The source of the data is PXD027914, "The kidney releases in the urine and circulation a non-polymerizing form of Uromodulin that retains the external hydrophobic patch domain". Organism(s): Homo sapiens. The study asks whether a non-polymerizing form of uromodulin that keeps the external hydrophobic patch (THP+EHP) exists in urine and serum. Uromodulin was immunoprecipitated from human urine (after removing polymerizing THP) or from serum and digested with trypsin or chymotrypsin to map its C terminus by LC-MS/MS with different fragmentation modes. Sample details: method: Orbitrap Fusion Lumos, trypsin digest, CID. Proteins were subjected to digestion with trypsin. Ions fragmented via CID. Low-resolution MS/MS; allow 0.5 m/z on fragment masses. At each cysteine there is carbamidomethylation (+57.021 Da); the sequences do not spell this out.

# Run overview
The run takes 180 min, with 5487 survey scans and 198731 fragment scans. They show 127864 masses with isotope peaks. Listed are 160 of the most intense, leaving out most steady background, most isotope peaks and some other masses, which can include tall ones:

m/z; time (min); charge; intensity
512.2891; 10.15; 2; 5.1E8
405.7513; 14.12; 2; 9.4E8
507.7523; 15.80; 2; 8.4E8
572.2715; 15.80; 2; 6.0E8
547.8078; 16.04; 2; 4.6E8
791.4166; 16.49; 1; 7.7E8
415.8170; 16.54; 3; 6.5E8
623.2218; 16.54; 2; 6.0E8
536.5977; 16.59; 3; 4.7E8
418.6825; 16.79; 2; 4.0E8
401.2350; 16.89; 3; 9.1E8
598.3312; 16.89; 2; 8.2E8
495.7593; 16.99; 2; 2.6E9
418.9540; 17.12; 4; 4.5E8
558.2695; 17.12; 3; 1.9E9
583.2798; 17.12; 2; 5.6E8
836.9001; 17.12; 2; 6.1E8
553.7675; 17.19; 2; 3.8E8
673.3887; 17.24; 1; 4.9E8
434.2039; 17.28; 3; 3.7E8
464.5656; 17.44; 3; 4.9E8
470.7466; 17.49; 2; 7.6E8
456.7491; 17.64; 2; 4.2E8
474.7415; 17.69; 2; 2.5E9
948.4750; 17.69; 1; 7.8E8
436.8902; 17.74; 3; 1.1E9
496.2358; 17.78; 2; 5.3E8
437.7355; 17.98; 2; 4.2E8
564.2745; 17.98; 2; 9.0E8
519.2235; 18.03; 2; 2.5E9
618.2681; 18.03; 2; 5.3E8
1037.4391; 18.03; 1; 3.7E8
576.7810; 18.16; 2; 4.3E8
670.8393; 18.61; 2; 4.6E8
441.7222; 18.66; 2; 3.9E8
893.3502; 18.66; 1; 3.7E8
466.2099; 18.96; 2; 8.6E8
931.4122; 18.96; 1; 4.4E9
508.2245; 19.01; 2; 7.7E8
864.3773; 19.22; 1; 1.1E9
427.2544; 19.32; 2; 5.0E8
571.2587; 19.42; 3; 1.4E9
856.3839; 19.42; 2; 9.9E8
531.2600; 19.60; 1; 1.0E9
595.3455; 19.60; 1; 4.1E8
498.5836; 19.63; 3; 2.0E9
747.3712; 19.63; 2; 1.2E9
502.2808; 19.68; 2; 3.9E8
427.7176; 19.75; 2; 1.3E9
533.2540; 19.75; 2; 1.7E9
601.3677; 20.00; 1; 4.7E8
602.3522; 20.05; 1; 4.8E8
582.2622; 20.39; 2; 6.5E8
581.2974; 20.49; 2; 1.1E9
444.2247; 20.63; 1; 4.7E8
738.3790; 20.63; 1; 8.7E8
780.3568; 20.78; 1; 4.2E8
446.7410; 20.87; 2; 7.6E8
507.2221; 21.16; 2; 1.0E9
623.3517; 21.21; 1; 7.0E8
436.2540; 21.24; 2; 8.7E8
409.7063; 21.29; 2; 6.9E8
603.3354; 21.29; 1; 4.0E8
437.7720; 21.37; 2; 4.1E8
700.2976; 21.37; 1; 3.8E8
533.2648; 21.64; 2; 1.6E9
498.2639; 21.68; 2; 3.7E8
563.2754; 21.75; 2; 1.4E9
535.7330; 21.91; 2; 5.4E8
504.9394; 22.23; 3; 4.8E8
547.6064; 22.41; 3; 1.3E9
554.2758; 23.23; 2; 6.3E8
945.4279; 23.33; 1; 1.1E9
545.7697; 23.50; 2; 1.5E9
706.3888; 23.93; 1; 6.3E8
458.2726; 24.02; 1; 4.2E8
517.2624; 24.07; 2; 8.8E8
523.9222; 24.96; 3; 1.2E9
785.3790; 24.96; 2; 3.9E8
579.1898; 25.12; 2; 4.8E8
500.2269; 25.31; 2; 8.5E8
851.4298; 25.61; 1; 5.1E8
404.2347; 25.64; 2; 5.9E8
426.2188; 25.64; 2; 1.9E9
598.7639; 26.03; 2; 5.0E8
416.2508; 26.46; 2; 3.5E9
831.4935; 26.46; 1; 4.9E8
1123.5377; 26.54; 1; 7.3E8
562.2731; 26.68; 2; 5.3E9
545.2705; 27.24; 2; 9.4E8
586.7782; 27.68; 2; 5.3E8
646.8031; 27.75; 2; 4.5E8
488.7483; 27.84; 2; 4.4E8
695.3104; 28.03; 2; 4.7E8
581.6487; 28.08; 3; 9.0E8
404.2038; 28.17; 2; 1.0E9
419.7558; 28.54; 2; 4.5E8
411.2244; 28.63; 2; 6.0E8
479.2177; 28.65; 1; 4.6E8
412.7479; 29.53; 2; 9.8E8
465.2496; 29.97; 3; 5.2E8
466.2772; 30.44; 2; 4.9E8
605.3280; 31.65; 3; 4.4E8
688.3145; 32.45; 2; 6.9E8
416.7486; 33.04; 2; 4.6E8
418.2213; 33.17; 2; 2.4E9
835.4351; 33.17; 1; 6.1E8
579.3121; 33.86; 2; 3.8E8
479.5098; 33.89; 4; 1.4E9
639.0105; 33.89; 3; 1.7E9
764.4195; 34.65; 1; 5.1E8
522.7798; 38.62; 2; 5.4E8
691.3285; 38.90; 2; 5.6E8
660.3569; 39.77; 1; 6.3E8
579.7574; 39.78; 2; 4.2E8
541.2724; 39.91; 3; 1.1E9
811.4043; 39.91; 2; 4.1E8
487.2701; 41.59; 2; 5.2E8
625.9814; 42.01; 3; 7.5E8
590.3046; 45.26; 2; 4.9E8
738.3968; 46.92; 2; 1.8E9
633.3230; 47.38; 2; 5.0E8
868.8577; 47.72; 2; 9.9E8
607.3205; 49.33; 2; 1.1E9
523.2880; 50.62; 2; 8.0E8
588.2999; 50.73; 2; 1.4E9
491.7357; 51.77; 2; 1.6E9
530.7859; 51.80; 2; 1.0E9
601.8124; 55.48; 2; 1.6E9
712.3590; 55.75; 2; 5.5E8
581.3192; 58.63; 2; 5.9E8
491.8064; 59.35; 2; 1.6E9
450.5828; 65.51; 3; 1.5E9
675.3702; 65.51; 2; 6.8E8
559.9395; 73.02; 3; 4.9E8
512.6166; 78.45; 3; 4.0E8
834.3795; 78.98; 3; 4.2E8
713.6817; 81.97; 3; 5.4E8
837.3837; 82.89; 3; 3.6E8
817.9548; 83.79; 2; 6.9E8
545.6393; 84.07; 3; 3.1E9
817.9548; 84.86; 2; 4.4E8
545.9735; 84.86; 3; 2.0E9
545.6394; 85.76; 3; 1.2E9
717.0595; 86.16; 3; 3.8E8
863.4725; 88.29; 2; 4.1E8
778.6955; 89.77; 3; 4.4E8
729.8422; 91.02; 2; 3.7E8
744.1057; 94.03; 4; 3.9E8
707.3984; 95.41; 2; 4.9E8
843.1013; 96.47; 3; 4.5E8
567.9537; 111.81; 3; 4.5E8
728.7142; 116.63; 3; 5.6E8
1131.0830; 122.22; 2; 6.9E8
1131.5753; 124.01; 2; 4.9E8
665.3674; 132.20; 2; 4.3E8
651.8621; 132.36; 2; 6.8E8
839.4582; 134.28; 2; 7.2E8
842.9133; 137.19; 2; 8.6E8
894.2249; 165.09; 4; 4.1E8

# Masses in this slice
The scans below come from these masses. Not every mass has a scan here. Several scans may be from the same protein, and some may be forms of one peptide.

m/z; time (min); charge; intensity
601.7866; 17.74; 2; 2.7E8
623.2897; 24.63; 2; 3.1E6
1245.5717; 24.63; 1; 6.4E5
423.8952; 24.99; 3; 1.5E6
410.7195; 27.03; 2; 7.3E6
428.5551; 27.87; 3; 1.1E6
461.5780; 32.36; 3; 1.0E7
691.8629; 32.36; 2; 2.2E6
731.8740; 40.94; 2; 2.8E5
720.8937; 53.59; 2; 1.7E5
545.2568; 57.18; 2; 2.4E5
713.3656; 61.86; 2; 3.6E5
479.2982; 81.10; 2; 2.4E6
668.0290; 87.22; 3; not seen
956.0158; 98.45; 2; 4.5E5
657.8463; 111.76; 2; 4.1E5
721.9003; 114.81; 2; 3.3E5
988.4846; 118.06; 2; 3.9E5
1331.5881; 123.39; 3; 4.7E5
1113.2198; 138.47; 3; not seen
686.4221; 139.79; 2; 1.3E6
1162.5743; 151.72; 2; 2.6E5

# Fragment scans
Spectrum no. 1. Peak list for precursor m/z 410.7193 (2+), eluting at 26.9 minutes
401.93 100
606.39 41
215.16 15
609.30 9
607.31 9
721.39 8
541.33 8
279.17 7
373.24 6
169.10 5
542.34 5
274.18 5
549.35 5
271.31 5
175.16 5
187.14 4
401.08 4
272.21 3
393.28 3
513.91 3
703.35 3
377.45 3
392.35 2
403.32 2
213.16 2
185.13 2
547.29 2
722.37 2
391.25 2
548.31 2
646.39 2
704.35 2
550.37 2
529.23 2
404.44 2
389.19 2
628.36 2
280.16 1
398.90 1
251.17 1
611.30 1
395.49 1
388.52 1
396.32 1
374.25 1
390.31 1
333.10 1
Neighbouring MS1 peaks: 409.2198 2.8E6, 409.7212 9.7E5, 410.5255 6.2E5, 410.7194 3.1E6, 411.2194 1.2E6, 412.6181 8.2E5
Peptide call: VDGFQVR [0.99]
Ion assignments:
  175.16 y1
  187.14 a2
  215.16 b2
  274.18 y2
  391.25 a4
  401.93 precursor-H2O++
  547.29 b5
  549.35 y4
  550.37 y4 isotope
  606.39 y5
  607.31 y5 isotope
  646.39 b6
  703.35 y6-H2O
  721.39 y6
  722.37 y6 isotope

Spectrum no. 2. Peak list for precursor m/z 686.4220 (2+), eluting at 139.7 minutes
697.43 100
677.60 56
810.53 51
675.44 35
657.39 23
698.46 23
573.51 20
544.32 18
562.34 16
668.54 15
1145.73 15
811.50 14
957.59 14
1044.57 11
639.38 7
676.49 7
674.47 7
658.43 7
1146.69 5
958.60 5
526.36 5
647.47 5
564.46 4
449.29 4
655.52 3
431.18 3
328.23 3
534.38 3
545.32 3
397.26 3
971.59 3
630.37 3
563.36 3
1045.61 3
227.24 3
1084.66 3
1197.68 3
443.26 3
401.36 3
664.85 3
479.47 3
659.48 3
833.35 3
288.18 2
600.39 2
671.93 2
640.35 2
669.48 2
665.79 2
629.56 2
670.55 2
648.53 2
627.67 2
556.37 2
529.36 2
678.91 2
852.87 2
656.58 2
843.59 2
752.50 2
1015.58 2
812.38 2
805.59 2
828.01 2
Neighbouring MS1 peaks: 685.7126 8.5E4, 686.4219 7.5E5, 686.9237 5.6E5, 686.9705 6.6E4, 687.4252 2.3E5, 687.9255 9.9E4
Peptide call: LLTSFLPAQLLR [0.99]
Ion assignments:
  227.24 b2
  288.18 y2
  328.23 b3
  397.26 b4-H2O
  401.36 y3
  479.47 y8++
  529.36 y4
  534.38 a5
  544.32 b5-H2O
  562.34 b5
  563.36 b5 isotope
  573.51 y10++
  600.39 y5
  647.47 a6
  657.39 b6-H2O
  658.43 b6-H2O isotope
  675.44 b6
  676.49 b6 isotope
  677.60 precursor-H2O++
  697.43 y6
  698.46 y6 isotope
  810.53 y7
  811.50 y7 isotope
  843.59 b8
  957.59 y8
  958.60 y8 isotope
  971.59 b9
  1044.57 y9
  1045.61 y9 isotope
  1084.66 b10
  1145.73 y10
  1146.69 y10 isotope
  1197.68 b11

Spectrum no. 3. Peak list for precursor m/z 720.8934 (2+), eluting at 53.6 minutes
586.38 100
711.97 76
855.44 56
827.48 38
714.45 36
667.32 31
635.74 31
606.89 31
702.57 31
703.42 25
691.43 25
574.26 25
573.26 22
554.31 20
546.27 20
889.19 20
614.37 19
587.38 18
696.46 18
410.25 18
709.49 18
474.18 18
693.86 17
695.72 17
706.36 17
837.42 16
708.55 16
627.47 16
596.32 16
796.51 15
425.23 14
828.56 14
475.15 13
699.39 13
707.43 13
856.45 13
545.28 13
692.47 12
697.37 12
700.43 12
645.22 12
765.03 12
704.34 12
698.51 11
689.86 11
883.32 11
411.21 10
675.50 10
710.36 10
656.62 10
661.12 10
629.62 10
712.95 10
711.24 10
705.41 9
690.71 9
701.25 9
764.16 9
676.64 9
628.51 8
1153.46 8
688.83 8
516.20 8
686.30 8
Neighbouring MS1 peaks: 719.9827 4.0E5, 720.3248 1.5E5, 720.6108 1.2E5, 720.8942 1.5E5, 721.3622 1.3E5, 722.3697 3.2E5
Peptide call: VETGGGLIQPGGSLR [0.90]
Ion assignments:
  586.38 y6
  587.38 y6 isotope
  596.32 b7-H2O
  606.89 y13++
  614.37 b7
  696.46 y7-H2O
  709.49 b8-H2O
  710.36 b8-H2O isotope
  711.97 precursor-H2O++
  714.45 y7
  827.48 y8
  828.56 y8 isotope
  837.42 b9-H2O
  855.44 b9
  856.45 b9 isotope

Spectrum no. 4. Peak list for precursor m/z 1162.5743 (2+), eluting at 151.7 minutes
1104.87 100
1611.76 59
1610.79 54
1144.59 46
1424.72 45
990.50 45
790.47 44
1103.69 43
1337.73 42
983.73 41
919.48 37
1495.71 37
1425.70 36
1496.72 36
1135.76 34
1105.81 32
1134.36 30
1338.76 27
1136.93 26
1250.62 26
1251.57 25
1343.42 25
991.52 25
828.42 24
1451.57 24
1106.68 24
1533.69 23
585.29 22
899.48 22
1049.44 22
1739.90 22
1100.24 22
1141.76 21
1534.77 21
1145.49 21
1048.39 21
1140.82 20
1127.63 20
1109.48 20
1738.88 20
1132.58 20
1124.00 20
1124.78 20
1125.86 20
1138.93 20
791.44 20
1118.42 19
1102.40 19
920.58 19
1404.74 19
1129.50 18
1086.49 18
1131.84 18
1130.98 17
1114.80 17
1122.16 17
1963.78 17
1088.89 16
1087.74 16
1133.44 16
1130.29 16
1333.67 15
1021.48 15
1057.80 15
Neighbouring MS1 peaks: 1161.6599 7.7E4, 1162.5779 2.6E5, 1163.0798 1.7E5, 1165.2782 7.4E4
Peptide call: DIENLKDASSFLAEWQN(+0.98)ITK via the M+1 peak [0.75]; alternatively DIENLKDASSFLAEWQ(+0.98)NITK via the M+1 peak [0.15]
Ion assignments (top candidate):
  585.29 b5
  790.47 y6
  791.44 y6 isotope
  828.42 b7
  899.48 b8
  919.48 y7
  920.58 y7 isotope
  983.73 y17++
  990.50 y8
  991.52 y8 isotope
  1086.49 y9-NH3
  1103.69 y9
  1104.87 y19++
  1250.62 y10
  1251.57 y10 isotope
  1333.67 b12
  1337.73 y11
  1338.76 y11 isotope
  1404.74 b13
  1424.72 y12
  1425.70 y12 isotope
  1495.71 y13
  1496.72 y13 isotope
  1533.69 b14
  1534.77 b14 isotope
  1610.79 y14
  1611.76 y14 isotope
  1738.88 y15
  1739.90 y15 isotope

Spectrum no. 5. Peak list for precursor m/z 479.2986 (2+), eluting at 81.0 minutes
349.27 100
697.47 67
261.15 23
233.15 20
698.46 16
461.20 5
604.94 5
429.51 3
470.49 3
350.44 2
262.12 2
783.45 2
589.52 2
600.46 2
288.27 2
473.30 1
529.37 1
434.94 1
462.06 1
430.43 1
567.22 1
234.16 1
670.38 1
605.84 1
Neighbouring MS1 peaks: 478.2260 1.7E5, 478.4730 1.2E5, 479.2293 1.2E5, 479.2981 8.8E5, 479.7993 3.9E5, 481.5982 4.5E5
Compared with scan 2, this peptide measures about 414.25 Da lighter. Recurring here: scan 2's y2 and y6. Shifted by that mass: that scan's b6 to 261.15 (b2 here), b10 to 670.38 (b6 here).
Peptide call: FLPAQLLR [0.99]
Ion assignments:
  233.15 a2
  261.15 b2
  288.27 y2
  349.27 y6++
  470.49 precursor-H2O++
  670.38 b6
  697.47 y6
  698.46 y6 isotope

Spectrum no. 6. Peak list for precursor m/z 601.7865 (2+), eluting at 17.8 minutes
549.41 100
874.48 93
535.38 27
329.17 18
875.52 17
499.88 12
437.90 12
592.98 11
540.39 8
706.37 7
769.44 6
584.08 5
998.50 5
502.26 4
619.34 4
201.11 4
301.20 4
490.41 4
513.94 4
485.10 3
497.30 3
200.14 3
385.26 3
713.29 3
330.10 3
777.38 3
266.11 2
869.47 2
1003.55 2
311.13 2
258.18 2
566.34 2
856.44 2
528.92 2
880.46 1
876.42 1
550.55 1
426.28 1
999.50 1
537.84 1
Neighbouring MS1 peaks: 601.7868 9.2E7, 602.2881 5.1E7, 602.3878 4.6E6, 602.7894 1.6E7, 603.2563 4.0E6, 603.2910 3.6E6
Peptide call: AGAEPASEREVS [0.99]
Ion assignments:
  200.14 b3
  301.20 a4
  311.13 b4-H2O
  329.17 b4
  426.28 b5
  437.90 y8++
  490.41 y4
  497.30 b6
  499.88 b10++
  502.26 y9++
  540.39 b11-H2O++
  549.41 b11++
  566.34 b7-H2O
  592.98 precursor-H2O++
  619.34 y5
  706.37 y6
  713.29 b8
  777.38 y7
  856.44 y8-H2O
  869.47 b9
  874.48 y8
  875.52 y8 isotope
  998.50 b10
  999.50 b10 isotope
  1003.55 y9

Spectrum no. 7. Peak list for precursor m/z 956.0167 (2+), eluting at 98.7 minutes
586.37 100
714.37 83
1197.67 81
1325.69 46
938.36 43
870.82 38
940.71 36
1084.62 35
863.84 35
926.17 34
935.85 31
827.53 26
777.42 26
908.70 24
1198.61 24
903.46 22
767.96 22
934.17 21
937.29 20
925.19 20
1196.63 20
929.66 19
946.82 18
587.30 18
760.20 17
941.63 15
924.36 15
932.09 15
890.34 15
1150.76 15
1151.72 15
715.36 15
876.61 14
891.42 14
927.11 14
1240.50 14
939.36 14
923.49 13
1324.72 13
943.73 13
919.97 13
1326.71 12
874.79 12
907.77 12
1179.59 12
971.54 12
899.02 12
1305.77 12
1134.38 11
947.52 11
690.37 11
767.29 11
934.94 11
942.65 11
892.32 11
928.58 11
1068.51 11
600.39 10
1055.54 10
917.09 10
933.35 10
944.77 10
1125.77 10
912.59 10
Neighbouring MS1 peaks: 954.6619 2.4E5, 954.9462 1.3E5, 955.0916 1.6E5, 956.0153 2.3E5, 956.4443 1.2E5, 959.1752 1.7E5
Peptide call: no confident match

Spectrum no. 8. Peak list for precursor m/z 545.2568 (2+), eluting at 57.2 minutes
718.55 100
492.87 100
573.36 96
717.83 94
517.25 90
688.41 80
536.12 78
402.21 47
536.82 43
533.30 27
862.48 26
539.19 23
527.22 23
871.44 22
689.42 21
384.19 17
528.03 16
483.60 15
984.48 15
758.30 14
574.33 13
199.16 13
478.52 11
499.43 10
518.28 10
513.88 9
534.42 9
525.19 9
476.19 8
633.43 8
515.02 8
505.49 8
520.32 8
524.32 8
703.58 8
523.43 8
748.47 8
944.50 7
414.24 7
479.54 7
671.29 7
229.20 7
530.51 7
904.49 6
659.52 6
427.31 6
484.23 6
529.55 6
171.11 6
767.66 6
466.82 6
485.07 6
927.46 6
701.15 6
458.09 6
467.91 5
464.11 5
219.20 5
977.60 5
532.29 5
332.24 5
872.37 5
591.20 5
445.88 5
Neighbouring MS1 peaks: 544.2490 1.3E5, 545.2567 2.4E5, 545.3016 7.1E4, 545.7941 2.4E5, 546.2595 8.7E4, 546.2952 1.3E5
Peptide call: GQSEDPGSLLS [0.99]
Ion assignments:
  219.20 y2
  332.24 y3
  384.19 b4-H2O
  402.21 b4
  476.19 y5
  517.25 b5
  518.28 b5 isotope
  536.12 precursor-H2O++
  573.36 y6
  574.33 y6 isotope
  671.29 b7
  688.41 y7
  689.42 y7 isotope
  758.30 b8
  871.44 b9
  872.37 b9 isotope
  904.49 y9
  984.48 b10

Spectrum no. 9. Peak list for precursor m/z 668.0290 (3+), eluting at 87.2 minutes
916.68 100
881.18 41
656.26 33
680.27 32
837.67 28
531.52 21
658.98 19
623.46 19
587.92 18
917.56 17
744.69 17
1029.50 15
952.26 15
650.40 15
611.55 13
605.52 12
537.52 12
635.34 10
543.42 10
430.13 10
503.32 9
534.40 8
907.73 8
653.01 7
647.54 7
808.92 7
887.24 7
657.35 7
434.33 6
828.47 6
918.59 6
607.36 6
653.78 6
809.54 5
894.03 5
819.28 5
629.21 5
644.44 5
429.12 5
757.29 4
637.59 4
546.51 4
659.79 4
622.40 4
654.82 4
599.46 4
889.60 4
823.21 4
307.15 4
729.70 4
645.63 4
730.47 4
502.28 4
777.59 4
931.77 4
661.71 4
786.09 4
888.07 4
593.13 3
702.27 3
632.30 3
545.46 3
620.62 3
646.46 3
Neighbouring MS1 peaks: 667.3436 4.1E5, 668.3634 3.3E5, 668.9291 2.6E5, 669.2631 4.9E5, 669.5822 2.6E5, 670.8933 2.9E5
Peptide call: VAASGEEIATRPFQLVTGR [0.99]
Ion assignments:
  537.52 y9++
  543.42 b11++
  545.46 y5
  587.92 y10++ or y16+++
  611.55 y17+++
  623.46 y11++
  635.34 y18+++
  656.26 b13-H2O++ or y6-NH3
  680.27 y12++
  744.69 y13++
  757.29 b8
  786.09 b15++
  808.92 y14++
  837.67 y15++
  881.18 y16++
  916.68 y17++
  952.26 y18++

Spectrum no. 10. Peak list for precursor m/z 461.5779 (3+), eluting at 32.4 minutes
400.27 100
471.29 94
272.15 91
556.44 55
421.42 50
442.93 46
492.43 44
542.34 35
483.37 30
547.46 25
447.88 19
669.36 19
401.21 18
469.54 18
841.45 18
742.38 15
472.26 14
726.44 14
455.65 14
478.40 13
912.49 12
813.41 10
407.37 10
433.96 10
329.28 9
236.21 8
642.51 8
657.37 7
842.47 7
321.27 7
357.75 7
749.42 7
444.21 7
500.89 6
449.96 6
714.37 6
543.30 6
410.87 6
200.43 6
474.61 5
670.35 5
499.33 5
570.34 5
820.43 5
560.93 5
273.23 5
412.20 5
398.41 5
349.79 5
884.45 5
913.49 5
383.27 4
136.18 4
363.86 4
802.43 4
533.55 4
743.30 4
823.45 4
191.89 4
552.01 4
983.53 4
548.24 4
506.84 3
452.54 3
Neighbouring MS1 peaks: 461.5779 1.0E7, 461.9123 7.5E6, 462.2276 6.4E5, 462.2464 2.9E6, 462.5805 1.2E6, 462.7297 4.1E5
Peptide call: VYHVGLGDAAQPR [0.99]
Ion assignments:
  136.18 immonium Y
  236.21 y4++
  272.15 y2
  329.28 y6++
  357.75 y7++
  363.86 b7++
  400.27 y3 or b3
  421.42 b8++
  433.96 y9-H2O++
  442.93 y9++
  447.88 b9-H2O++
  455.65 precursor-H2O+++
  471.29 y4
  472.26 y4 isotope
  483.37 b10-H2O++ or y10-H2O++
  492.43 y10++ or b10++
  499.33 b4
  542.34 y5
  543.30 y5 isotope
  547.46 b11-H2O++
  556.44 b11++
  560.93 y11++
  642.51 y12++
  657.37 y6
  669.36 b6
  670.35 b6 isotope
  714.37 y7
  726.44 b7
  823.45 b8-H2O
  841.45 b8
  842.47 b8 isotope
  884.45 y9
  912.49 b9
  913.49 b9 isotope

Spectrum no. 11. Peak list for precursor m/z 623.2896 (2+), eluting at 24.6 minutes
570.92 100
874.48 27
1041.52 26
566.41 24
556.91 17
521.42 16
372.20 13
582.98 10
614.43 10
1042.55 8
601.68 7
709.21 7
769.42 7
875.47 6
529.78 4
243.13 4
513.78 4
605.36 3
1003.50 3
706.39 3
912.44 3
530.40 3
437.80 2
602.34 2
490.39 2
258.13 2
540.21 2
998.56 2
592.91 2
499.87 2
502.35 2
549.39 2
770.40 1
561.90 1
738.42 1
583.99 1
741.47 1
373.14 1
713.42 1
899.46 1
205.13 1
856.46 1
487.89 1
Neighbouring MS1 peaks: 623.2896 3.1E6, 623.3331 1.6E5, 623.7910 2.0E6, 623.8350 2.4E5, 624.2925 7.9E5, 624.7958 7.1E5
Compared with scan 6, the neutral mass is about 43.01 Da heavier. Shared peaks include scan 6's y4, y6, y8, y8++ and y9. Moved by the same mass, divided by the ion's charge: scan 6's b3 to 243.13, b4 to 372.20, b9 to 912.44, b10 to 1041.52, b10++ to 521.42.
Peptide call: (+43.01)-AGAEPASEREVS [0.90]
Ion assignments:
  205.13 y2
  243.13 b3
  372.20 b4
  373.14 b4 isotope
  437.80 y8++
  490.39 y4
  521.42 b10++
  566.41 y11++
  570.92 b11++
  602.34 y5-NH3
  614.43 precursor-H2O++
  706.39 y6
  874.48 y8
  875.47 y8 isotope
  912.44 b9
  1003.50 y9
  1041.52 b10
  1042.55 b10 isotope

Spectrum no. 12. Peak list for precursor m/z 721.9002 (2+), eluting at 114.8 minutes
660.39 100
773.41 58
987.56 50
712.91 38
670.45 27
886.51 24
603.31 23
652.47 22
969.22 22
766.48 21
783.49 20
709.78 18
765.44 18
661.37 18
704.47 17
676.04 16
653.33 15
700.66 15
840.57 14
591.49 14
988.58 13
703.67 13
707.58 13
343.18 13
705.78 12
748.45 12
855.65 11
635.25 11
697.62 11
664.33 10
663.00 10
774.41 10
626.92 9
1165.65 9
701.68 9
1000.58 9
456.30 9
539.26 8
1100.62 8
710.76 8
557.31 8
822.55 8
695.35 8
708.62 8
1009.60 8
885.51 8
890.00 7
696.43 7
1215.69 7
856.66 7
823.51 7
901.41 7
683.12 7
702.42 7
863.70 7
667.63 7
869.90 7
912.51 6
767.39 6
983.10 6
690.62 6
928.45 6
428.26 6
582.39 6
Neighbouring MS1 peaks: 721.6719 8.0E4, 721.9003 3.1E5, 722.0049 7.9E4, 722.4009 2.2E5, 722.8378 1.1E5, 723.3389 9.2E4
Peptide call: LNN(+0.98)ITIIGPLDMK [0.75]; alternatively LN(+0.98)NITIIGPLDMK [0.20]
The doubt is over which residue is modified.
Ion assignments (top candidate):
  343.18 b3
  428.26 a4
  456.30 b4
  539.26 b5-H2O
  557.31 b5
  603.31 y5
  652.47 b6-H2O
  660.39 y6
  661.37 y6 isotope
  670.45 b6
  712.91 precursor-H2O++
  765.44 b7-H2O
  766.48 b7-NH3
  767.39 b7-NH3 isotope
  773.41 y7
  774.41 y7 isotope
  783.49 b7
  822.55 b8-H2O
  840.57 b8
  886.51 y8
  987.56 y9
  988.58 y9 isotope
  1100.62 y10
  1165.65 b11
  1215.69 y11

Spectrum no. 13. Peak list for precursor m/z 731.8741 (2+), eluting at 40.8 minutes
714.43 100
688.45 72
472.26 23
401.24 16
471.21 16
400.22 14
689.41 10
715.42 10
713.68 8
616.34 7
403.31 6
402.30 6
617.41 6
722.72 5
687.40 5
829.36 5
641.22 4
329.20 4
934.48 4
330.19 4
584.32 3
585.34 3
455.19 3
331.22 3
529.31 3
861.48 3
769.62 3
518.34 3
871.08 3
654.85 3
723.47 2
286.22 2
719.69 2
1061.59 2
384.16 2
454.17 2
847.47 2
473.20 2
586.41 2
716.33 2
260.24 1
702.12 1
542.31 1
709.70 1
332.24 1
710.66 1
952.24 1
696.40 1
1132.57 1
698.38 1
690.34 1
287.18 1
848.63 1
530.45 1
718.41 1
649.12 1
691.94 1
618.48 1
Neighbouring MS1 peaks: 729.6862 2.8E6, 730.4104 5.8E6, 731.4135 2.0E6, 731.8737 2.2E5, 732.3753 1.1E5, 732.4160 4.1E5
Peptide call: (+43.01)-GTTVTVSSASPTSPK [0.85]
Ion assignments:
  331.22 y3
  529.31 y5
  530.45 y5 isotope
  584.32 b6-H2O
  616.34 y6
  687.40 y7
  689.41 b7
  690.34 b7 isotope
  829.36 b9-H2O
  847.47 b9
  861.48 y9
  934.48 b10

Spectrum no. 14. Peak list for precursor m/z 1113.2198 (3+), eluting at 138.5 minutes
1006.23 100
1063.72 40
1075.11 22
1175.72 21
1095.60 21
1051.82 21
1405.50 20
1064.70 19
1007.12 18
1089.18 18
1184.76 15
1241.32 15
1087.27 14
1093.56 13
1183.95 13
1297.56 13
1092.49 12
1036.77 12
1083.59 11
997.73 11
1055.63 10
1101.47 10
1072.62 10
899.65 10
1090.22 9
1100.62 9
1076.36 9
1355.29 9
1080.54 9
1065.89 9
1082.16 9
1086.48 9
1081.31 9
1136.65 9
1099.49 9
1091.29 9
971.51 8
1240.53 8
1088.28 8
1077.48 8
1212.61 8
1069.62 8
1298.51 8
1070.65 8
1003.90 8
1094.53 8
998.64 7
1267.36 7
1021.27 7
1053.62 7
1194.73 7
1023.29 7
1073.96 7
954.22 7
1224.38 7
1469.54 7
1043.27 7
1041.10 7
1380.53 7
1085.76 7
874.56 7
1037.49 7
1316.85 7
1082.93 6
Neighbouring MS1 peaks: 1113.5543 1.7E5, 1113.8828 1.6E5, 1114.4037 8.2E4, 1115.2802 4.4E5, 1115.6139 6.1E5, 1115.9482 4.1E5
Peptide call: DDVAQTDLLQIDPNFGSKEDFDSLLQSAKK [0.90]
Ion assignments:
  874.56 y8
  971.51 b9
  1006.23 y18++
  1063.72 y19++
  1099.49 b10
  1101.47 b20++
  1136.65 y10
  1212.61 b11
  1297.56 y23++
  1405.50 y25++
  1469.54 y26++

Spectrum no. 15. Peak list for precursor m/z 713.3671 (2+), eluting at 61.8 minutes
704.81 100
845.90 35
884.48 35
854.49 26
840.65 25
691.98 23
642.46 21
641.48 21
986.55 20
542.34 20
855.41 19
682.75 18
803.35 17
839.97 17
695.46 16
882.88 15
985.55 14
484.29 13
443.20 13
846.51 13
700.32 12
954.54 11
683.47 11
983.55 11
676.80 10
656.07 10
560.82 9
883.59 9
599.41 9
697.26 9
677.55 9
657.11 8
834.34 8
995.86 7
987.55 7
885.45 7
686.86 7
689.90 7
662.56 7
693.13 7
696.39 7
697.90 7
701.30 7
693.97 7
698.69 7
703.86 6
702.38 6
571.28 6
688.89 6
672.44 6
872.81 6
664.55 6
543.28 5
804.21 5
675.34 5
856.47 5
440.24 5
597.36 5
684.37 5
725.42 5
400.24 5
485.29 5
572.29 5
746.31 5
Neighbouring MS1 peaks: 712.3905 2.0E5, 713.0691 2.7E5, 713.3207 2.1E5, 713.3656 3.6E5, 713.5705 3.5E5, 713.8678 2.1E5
Against scan 10, the neutral mass is about 43.01 Da heavier. Recurring here: scan 10's y9, y11++ and y12++.
Peptide call: (+43.01)-VYHVGLGDAAQPR [0.85]
Ion assignments:
  400.24 y3
  443.20 b3
  542.34 y5 or b4
  560.82 y11++
  571.28 a5
  599.41 b5
  642.46 y12++
  704.81 precursor-H2O++
  884.48 y9
  885.45 y9 isotope
  983.55 y10

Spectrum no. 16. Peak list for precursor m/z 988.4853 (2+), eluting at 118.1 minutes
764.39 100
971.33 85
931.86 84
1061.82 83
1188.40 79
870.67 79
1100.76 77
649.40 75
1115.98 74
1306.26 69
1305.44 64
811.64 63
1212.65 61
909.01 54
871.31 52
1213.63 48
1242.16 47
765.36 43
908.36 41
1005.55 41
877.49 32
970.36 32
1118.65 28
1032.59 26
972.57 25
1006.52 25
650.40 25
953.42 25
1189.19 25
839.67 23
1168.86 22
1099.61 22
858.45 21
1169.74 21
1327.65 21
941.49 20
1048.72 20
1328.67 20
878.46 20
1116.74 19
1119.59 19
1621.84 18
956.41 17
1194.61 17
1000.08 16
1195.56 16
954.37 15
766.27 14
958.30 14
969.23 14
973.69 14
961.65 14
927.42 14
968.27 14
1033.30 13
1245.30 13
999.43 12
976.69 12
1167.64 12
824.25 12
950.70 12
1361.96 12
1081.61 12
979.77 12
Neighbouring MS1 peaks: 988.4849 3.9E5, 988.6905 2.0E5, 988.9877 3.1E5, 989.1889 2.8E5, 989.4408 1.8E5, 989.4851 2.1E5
Peptide call: DDVAQTDLLQIDPNFGSK [0.90]
Ion assignments:
  649.40 y6
  650.40 y6 isotope
  764.39 y7
  765.36 y7 isotope
  824.25 y15++
  858.45 b8
  877.49 y8
  878.46 y8 isotope
  953.42 b9-H2O
  954.37 b9-H2O isotope
  979.77 precursor-H2O++
  1005.55 y9
  1006.52 y9 isotope
  1081.61 b10-H2O
  1099.61 b10
  1118.65 y10
  1119.59 y10 isotope
  1194.61 b11-H2O
  1212.65 b11
  1213.63 b11 isotope
  1327.65 b12
  1328.67 b12 isotope

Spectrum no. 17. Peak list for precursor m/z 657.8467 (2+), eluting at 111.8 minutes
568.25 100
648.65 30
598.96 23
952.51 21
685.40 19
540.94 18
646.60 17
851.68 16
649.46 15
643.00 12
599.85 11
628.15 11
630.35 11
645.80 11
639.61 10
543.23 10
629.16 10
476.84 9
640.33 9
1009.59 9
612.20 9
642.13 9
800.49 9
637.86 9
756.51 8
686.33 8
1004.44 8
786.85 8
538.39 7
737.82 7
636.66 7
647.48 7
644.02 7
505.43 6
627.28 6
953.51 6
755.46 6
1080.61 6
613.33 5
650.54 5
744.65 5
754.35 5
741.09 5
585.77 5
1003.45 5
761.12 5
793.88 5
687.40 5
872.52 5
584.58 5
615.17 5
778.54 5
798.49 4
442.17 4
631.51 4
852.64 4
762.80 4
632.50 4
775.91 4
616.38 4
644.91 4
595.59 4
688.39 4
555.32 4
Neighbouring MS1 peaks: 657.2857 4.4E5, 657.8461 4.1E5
Peptide call: FSAGPGLFSYIR [0.99]
Ion assignments:
  442.17 b5-H2O
  476.84 y8++
  538.39 y4
  540.94 y10++
  612.20 b7-H2O
  630.35 b7
  631.51 b7 isotope
  685.40 y5
  686.33 y5 isotope
  798.49 y6
  952.51 y8
  953.51 y8 isotope
  1009.59 y9
  1080.61 y10

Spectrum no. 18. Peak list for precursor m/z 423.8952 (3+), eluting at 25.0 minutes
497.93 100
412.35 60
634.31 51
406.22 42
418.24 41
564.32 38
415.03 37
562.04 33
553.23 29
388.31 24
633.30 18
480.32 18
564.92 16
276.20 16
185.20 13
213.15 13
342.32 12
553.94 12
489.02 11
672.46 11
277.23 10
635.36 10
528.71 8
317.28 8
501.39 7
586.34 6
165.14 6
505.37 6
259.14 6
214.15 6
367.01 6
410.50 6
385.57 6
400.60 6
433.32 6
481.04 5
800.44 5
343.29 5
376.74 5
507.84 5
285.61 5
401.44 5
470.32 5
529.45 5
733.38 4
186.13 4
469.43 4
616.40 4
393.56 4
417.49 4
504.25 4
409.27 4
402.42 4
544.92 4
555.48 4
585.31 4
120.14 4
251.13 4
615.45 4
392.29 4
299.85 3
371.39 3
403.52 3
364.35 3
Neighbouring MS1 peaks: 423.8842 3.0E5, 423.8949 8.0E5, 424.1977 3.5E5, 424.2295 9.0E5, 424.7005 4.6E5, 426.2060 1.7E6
Peptide call: FQGHGAGNLAGLK [0.99]
Ion assignments:
  259.14 b2-NH3
  276.20 b2
  317.28 y3
  388.31 y4
  418.24 precursor-H2O+++
  469.43 y10++
  470.32 b4
  497.93 y11++
  501.39 y5
  562.04 y12++
  615.45 y6
  672.46 y7
  800.44 y9

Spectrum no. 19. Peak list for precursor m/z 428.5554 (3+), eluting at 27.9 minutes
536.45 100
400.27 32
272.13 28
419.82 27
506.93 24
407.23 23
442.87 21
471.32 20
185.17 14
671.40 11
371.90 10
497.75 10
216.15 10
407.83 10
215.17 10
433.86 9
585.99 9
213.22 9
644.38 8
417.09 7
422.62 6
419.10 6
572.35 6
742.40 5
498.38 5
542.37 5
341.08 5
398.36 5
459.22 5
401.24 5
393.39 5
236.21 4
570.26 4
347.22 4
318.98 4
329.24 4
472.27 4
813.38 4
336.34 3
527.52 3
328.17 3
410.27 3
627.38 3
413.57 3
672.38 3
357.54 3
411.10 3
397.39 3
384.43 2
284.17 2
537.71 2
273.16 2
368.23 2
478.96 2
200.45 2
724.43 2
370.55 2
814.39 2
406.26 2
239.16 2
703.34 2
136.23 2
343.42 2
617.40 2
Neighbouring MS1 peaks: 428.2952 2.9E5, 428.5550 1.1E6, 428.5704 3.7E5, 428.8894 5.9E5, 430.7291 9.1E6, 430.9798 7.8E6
Compared with scan 10, the neutral mass is about 99.07 Da lighter. Shared peaks include that scan's y2, y4, y4++, y5 and y6++. Moved by the same mass, divided by the ion's charge: that scan's b6 to 570.26 (b5 here), b7 to 627.38 (b6 here), b8 to 742.40 (b7 here), b8++ to 371.90 (b7++ here), b9 to 813.38 (b8 here).
Peptide call: YHVGLGDAAQPR [0.99]
Ion assignments:
  236.21 y4++
  272.13 y2
  329.24 y6++
  371.90 b7++
  400.27 y3 or b3
  407.23 b8++
  433.86 b9-H2O++ or y9-H2O++
  442.87 b9++ or y9++
  471.32 y4
  472.27 y4 isotope
  497.75 b10-H2O++
  506.93 b10++
  542.37 y5
  570.26 b5
  627.38 b6
  742.40 b7
  813.38 b8
  814.39 b8 isotope

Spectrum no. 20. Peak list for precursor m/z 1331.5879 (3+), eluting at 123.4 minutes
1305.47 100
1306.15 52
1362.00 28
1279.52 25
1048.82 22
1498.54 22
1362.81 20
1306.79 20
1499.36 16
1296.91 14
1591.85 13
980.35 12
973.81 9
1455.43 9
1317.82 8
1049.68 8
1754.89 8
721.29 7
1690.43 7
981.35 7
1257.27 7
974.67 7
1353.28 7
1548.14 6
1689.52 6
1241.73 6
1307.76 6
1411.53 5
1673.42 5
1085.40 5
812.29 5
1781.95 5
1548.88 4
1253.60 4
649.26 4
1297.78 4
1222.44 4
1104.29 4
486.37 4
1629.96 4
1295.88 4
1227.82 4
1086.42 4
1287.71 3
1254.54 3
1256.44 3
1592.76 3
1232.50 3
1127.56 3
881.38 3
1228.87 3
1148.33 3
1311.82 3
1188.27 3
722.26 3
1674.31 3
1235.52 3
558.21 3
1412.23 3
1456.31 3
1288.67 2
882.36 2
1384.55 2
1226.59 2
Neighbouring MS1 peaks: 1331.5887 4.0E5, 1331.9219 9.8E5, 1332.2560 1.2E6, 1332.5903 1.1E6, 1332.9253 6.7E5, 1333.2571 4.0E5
Peptide call: (+43.01)-DLCGCYSVSSVLPGCAQPWNHGETFTCTAAHPELK [0.40]
Ion assignments:
  486.37 y4
  649.26 b5
  812.29 b6
  881.38 b7-H2O
  980.35 b8-H2O
  981.35 b8-H2O isotope
  1048.82 y18++
  1085.40 b9
  1086.42 b9 isotope
  1127.56 y10
  1296.91 y23-NH3++
  1305.47 y23++
  1362.00 y24++
  1384.55 b12
  1498.54 y27++

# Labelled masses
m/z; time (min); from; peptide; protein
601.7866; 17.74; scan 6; AGAEPASEREVS; KNG1 (or a close relative)
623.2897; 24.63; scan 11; (+43.01)-AGAEPASEREVS; KNG1 (or a close relative)
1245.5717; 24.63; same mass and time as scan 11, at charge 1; (+43.01)-AGAEPASEREVS; KNG1 (or a close relative)
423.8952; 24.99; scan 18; FQGHGAGNLAGLK; SLC3A2
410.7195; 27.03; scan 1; VDGFQVR; SLC3A2
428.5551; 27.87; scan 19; YHVGLGDAAQPR; SULF2
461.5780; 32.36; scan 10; VYHVGLGDAAQPR; SULF2
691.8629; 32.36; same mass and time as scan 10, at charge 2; VYHVGLGDAAQPR; SULF2
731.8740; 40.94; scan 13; (+43.01)-GTTVTVSSASPTSPK; Immunoglobulin alpha-2 heavy chain (P0DOX2)
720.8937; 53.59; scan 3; VETGGGLIQPGGSLR; Immunoglobulin alpha-2 heavy chain (P0DOX2) (or a close relative)
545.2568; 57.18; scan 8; GQSEDPGSLLS; SLC3A2
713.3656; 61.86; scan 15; (+43.01)-VYHVGLGDAAQPR; SULF2
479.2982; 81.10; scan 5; FLPAQLLR; SLC3A2
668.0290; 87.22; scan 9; VAASGEEIATRPFQLVTGR; ADH5
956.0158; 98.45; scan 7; not assigned; -
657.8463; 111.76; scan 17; FSAGPGLFSYIR; SLC3A2
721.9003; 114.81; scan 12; LNN(+0.98)ITIIGPLDMK (site uncertain); TMEM106B
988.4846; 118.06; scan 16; DDVAQTDLLQIDPNFGSK; SLC3A2
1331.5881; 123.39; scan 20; (+43.01)-DLCGCYSVSSVLPGCAQPWNHGETFTCTAAHPELK (only a guess); Immunoglobulin alpha-2 heavy chain (P0DOX2) (or a close relative), if the peptide is right
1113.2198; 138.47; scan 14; DDVAQTDLLQIDPNFGSKEDFDSLLQSAKK; SLC3A2
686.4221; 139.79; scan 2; LLTSFLPAQLLR; SLC3A2
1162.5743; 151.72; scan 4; DIENLKDASSFLAEWQN(+0.98)ITK via the M+1 peak (uncertain); SLC3A2

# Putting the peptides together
- Scans 1, 2, 4, 5, 8, 14, 16, 17 and 18: 9 peptides of Amino acid transporter heavy chain SLC3A2 (SLC3A2, P08195). These scans cover residues 233-245, 270-299, 342-368, 440-451, 511-521 and 544-555 of its 630 residues.
- Scans 3 and 13: 2 peptides of Immunoglobulin alpha-2 heavy chain (P0DOX2). These scans cover residues 5-19 and 108-122 of its 455 residues. 1 of the peptides could also come from a close relative. Scan 20 may belong here too.
- Scans 10, 15 and 19: 2 peptides of Extracellular sulfatase Sulf-2 (SULF2, Q8IWU5). These scans cover residues 548-560 of its 870 residues.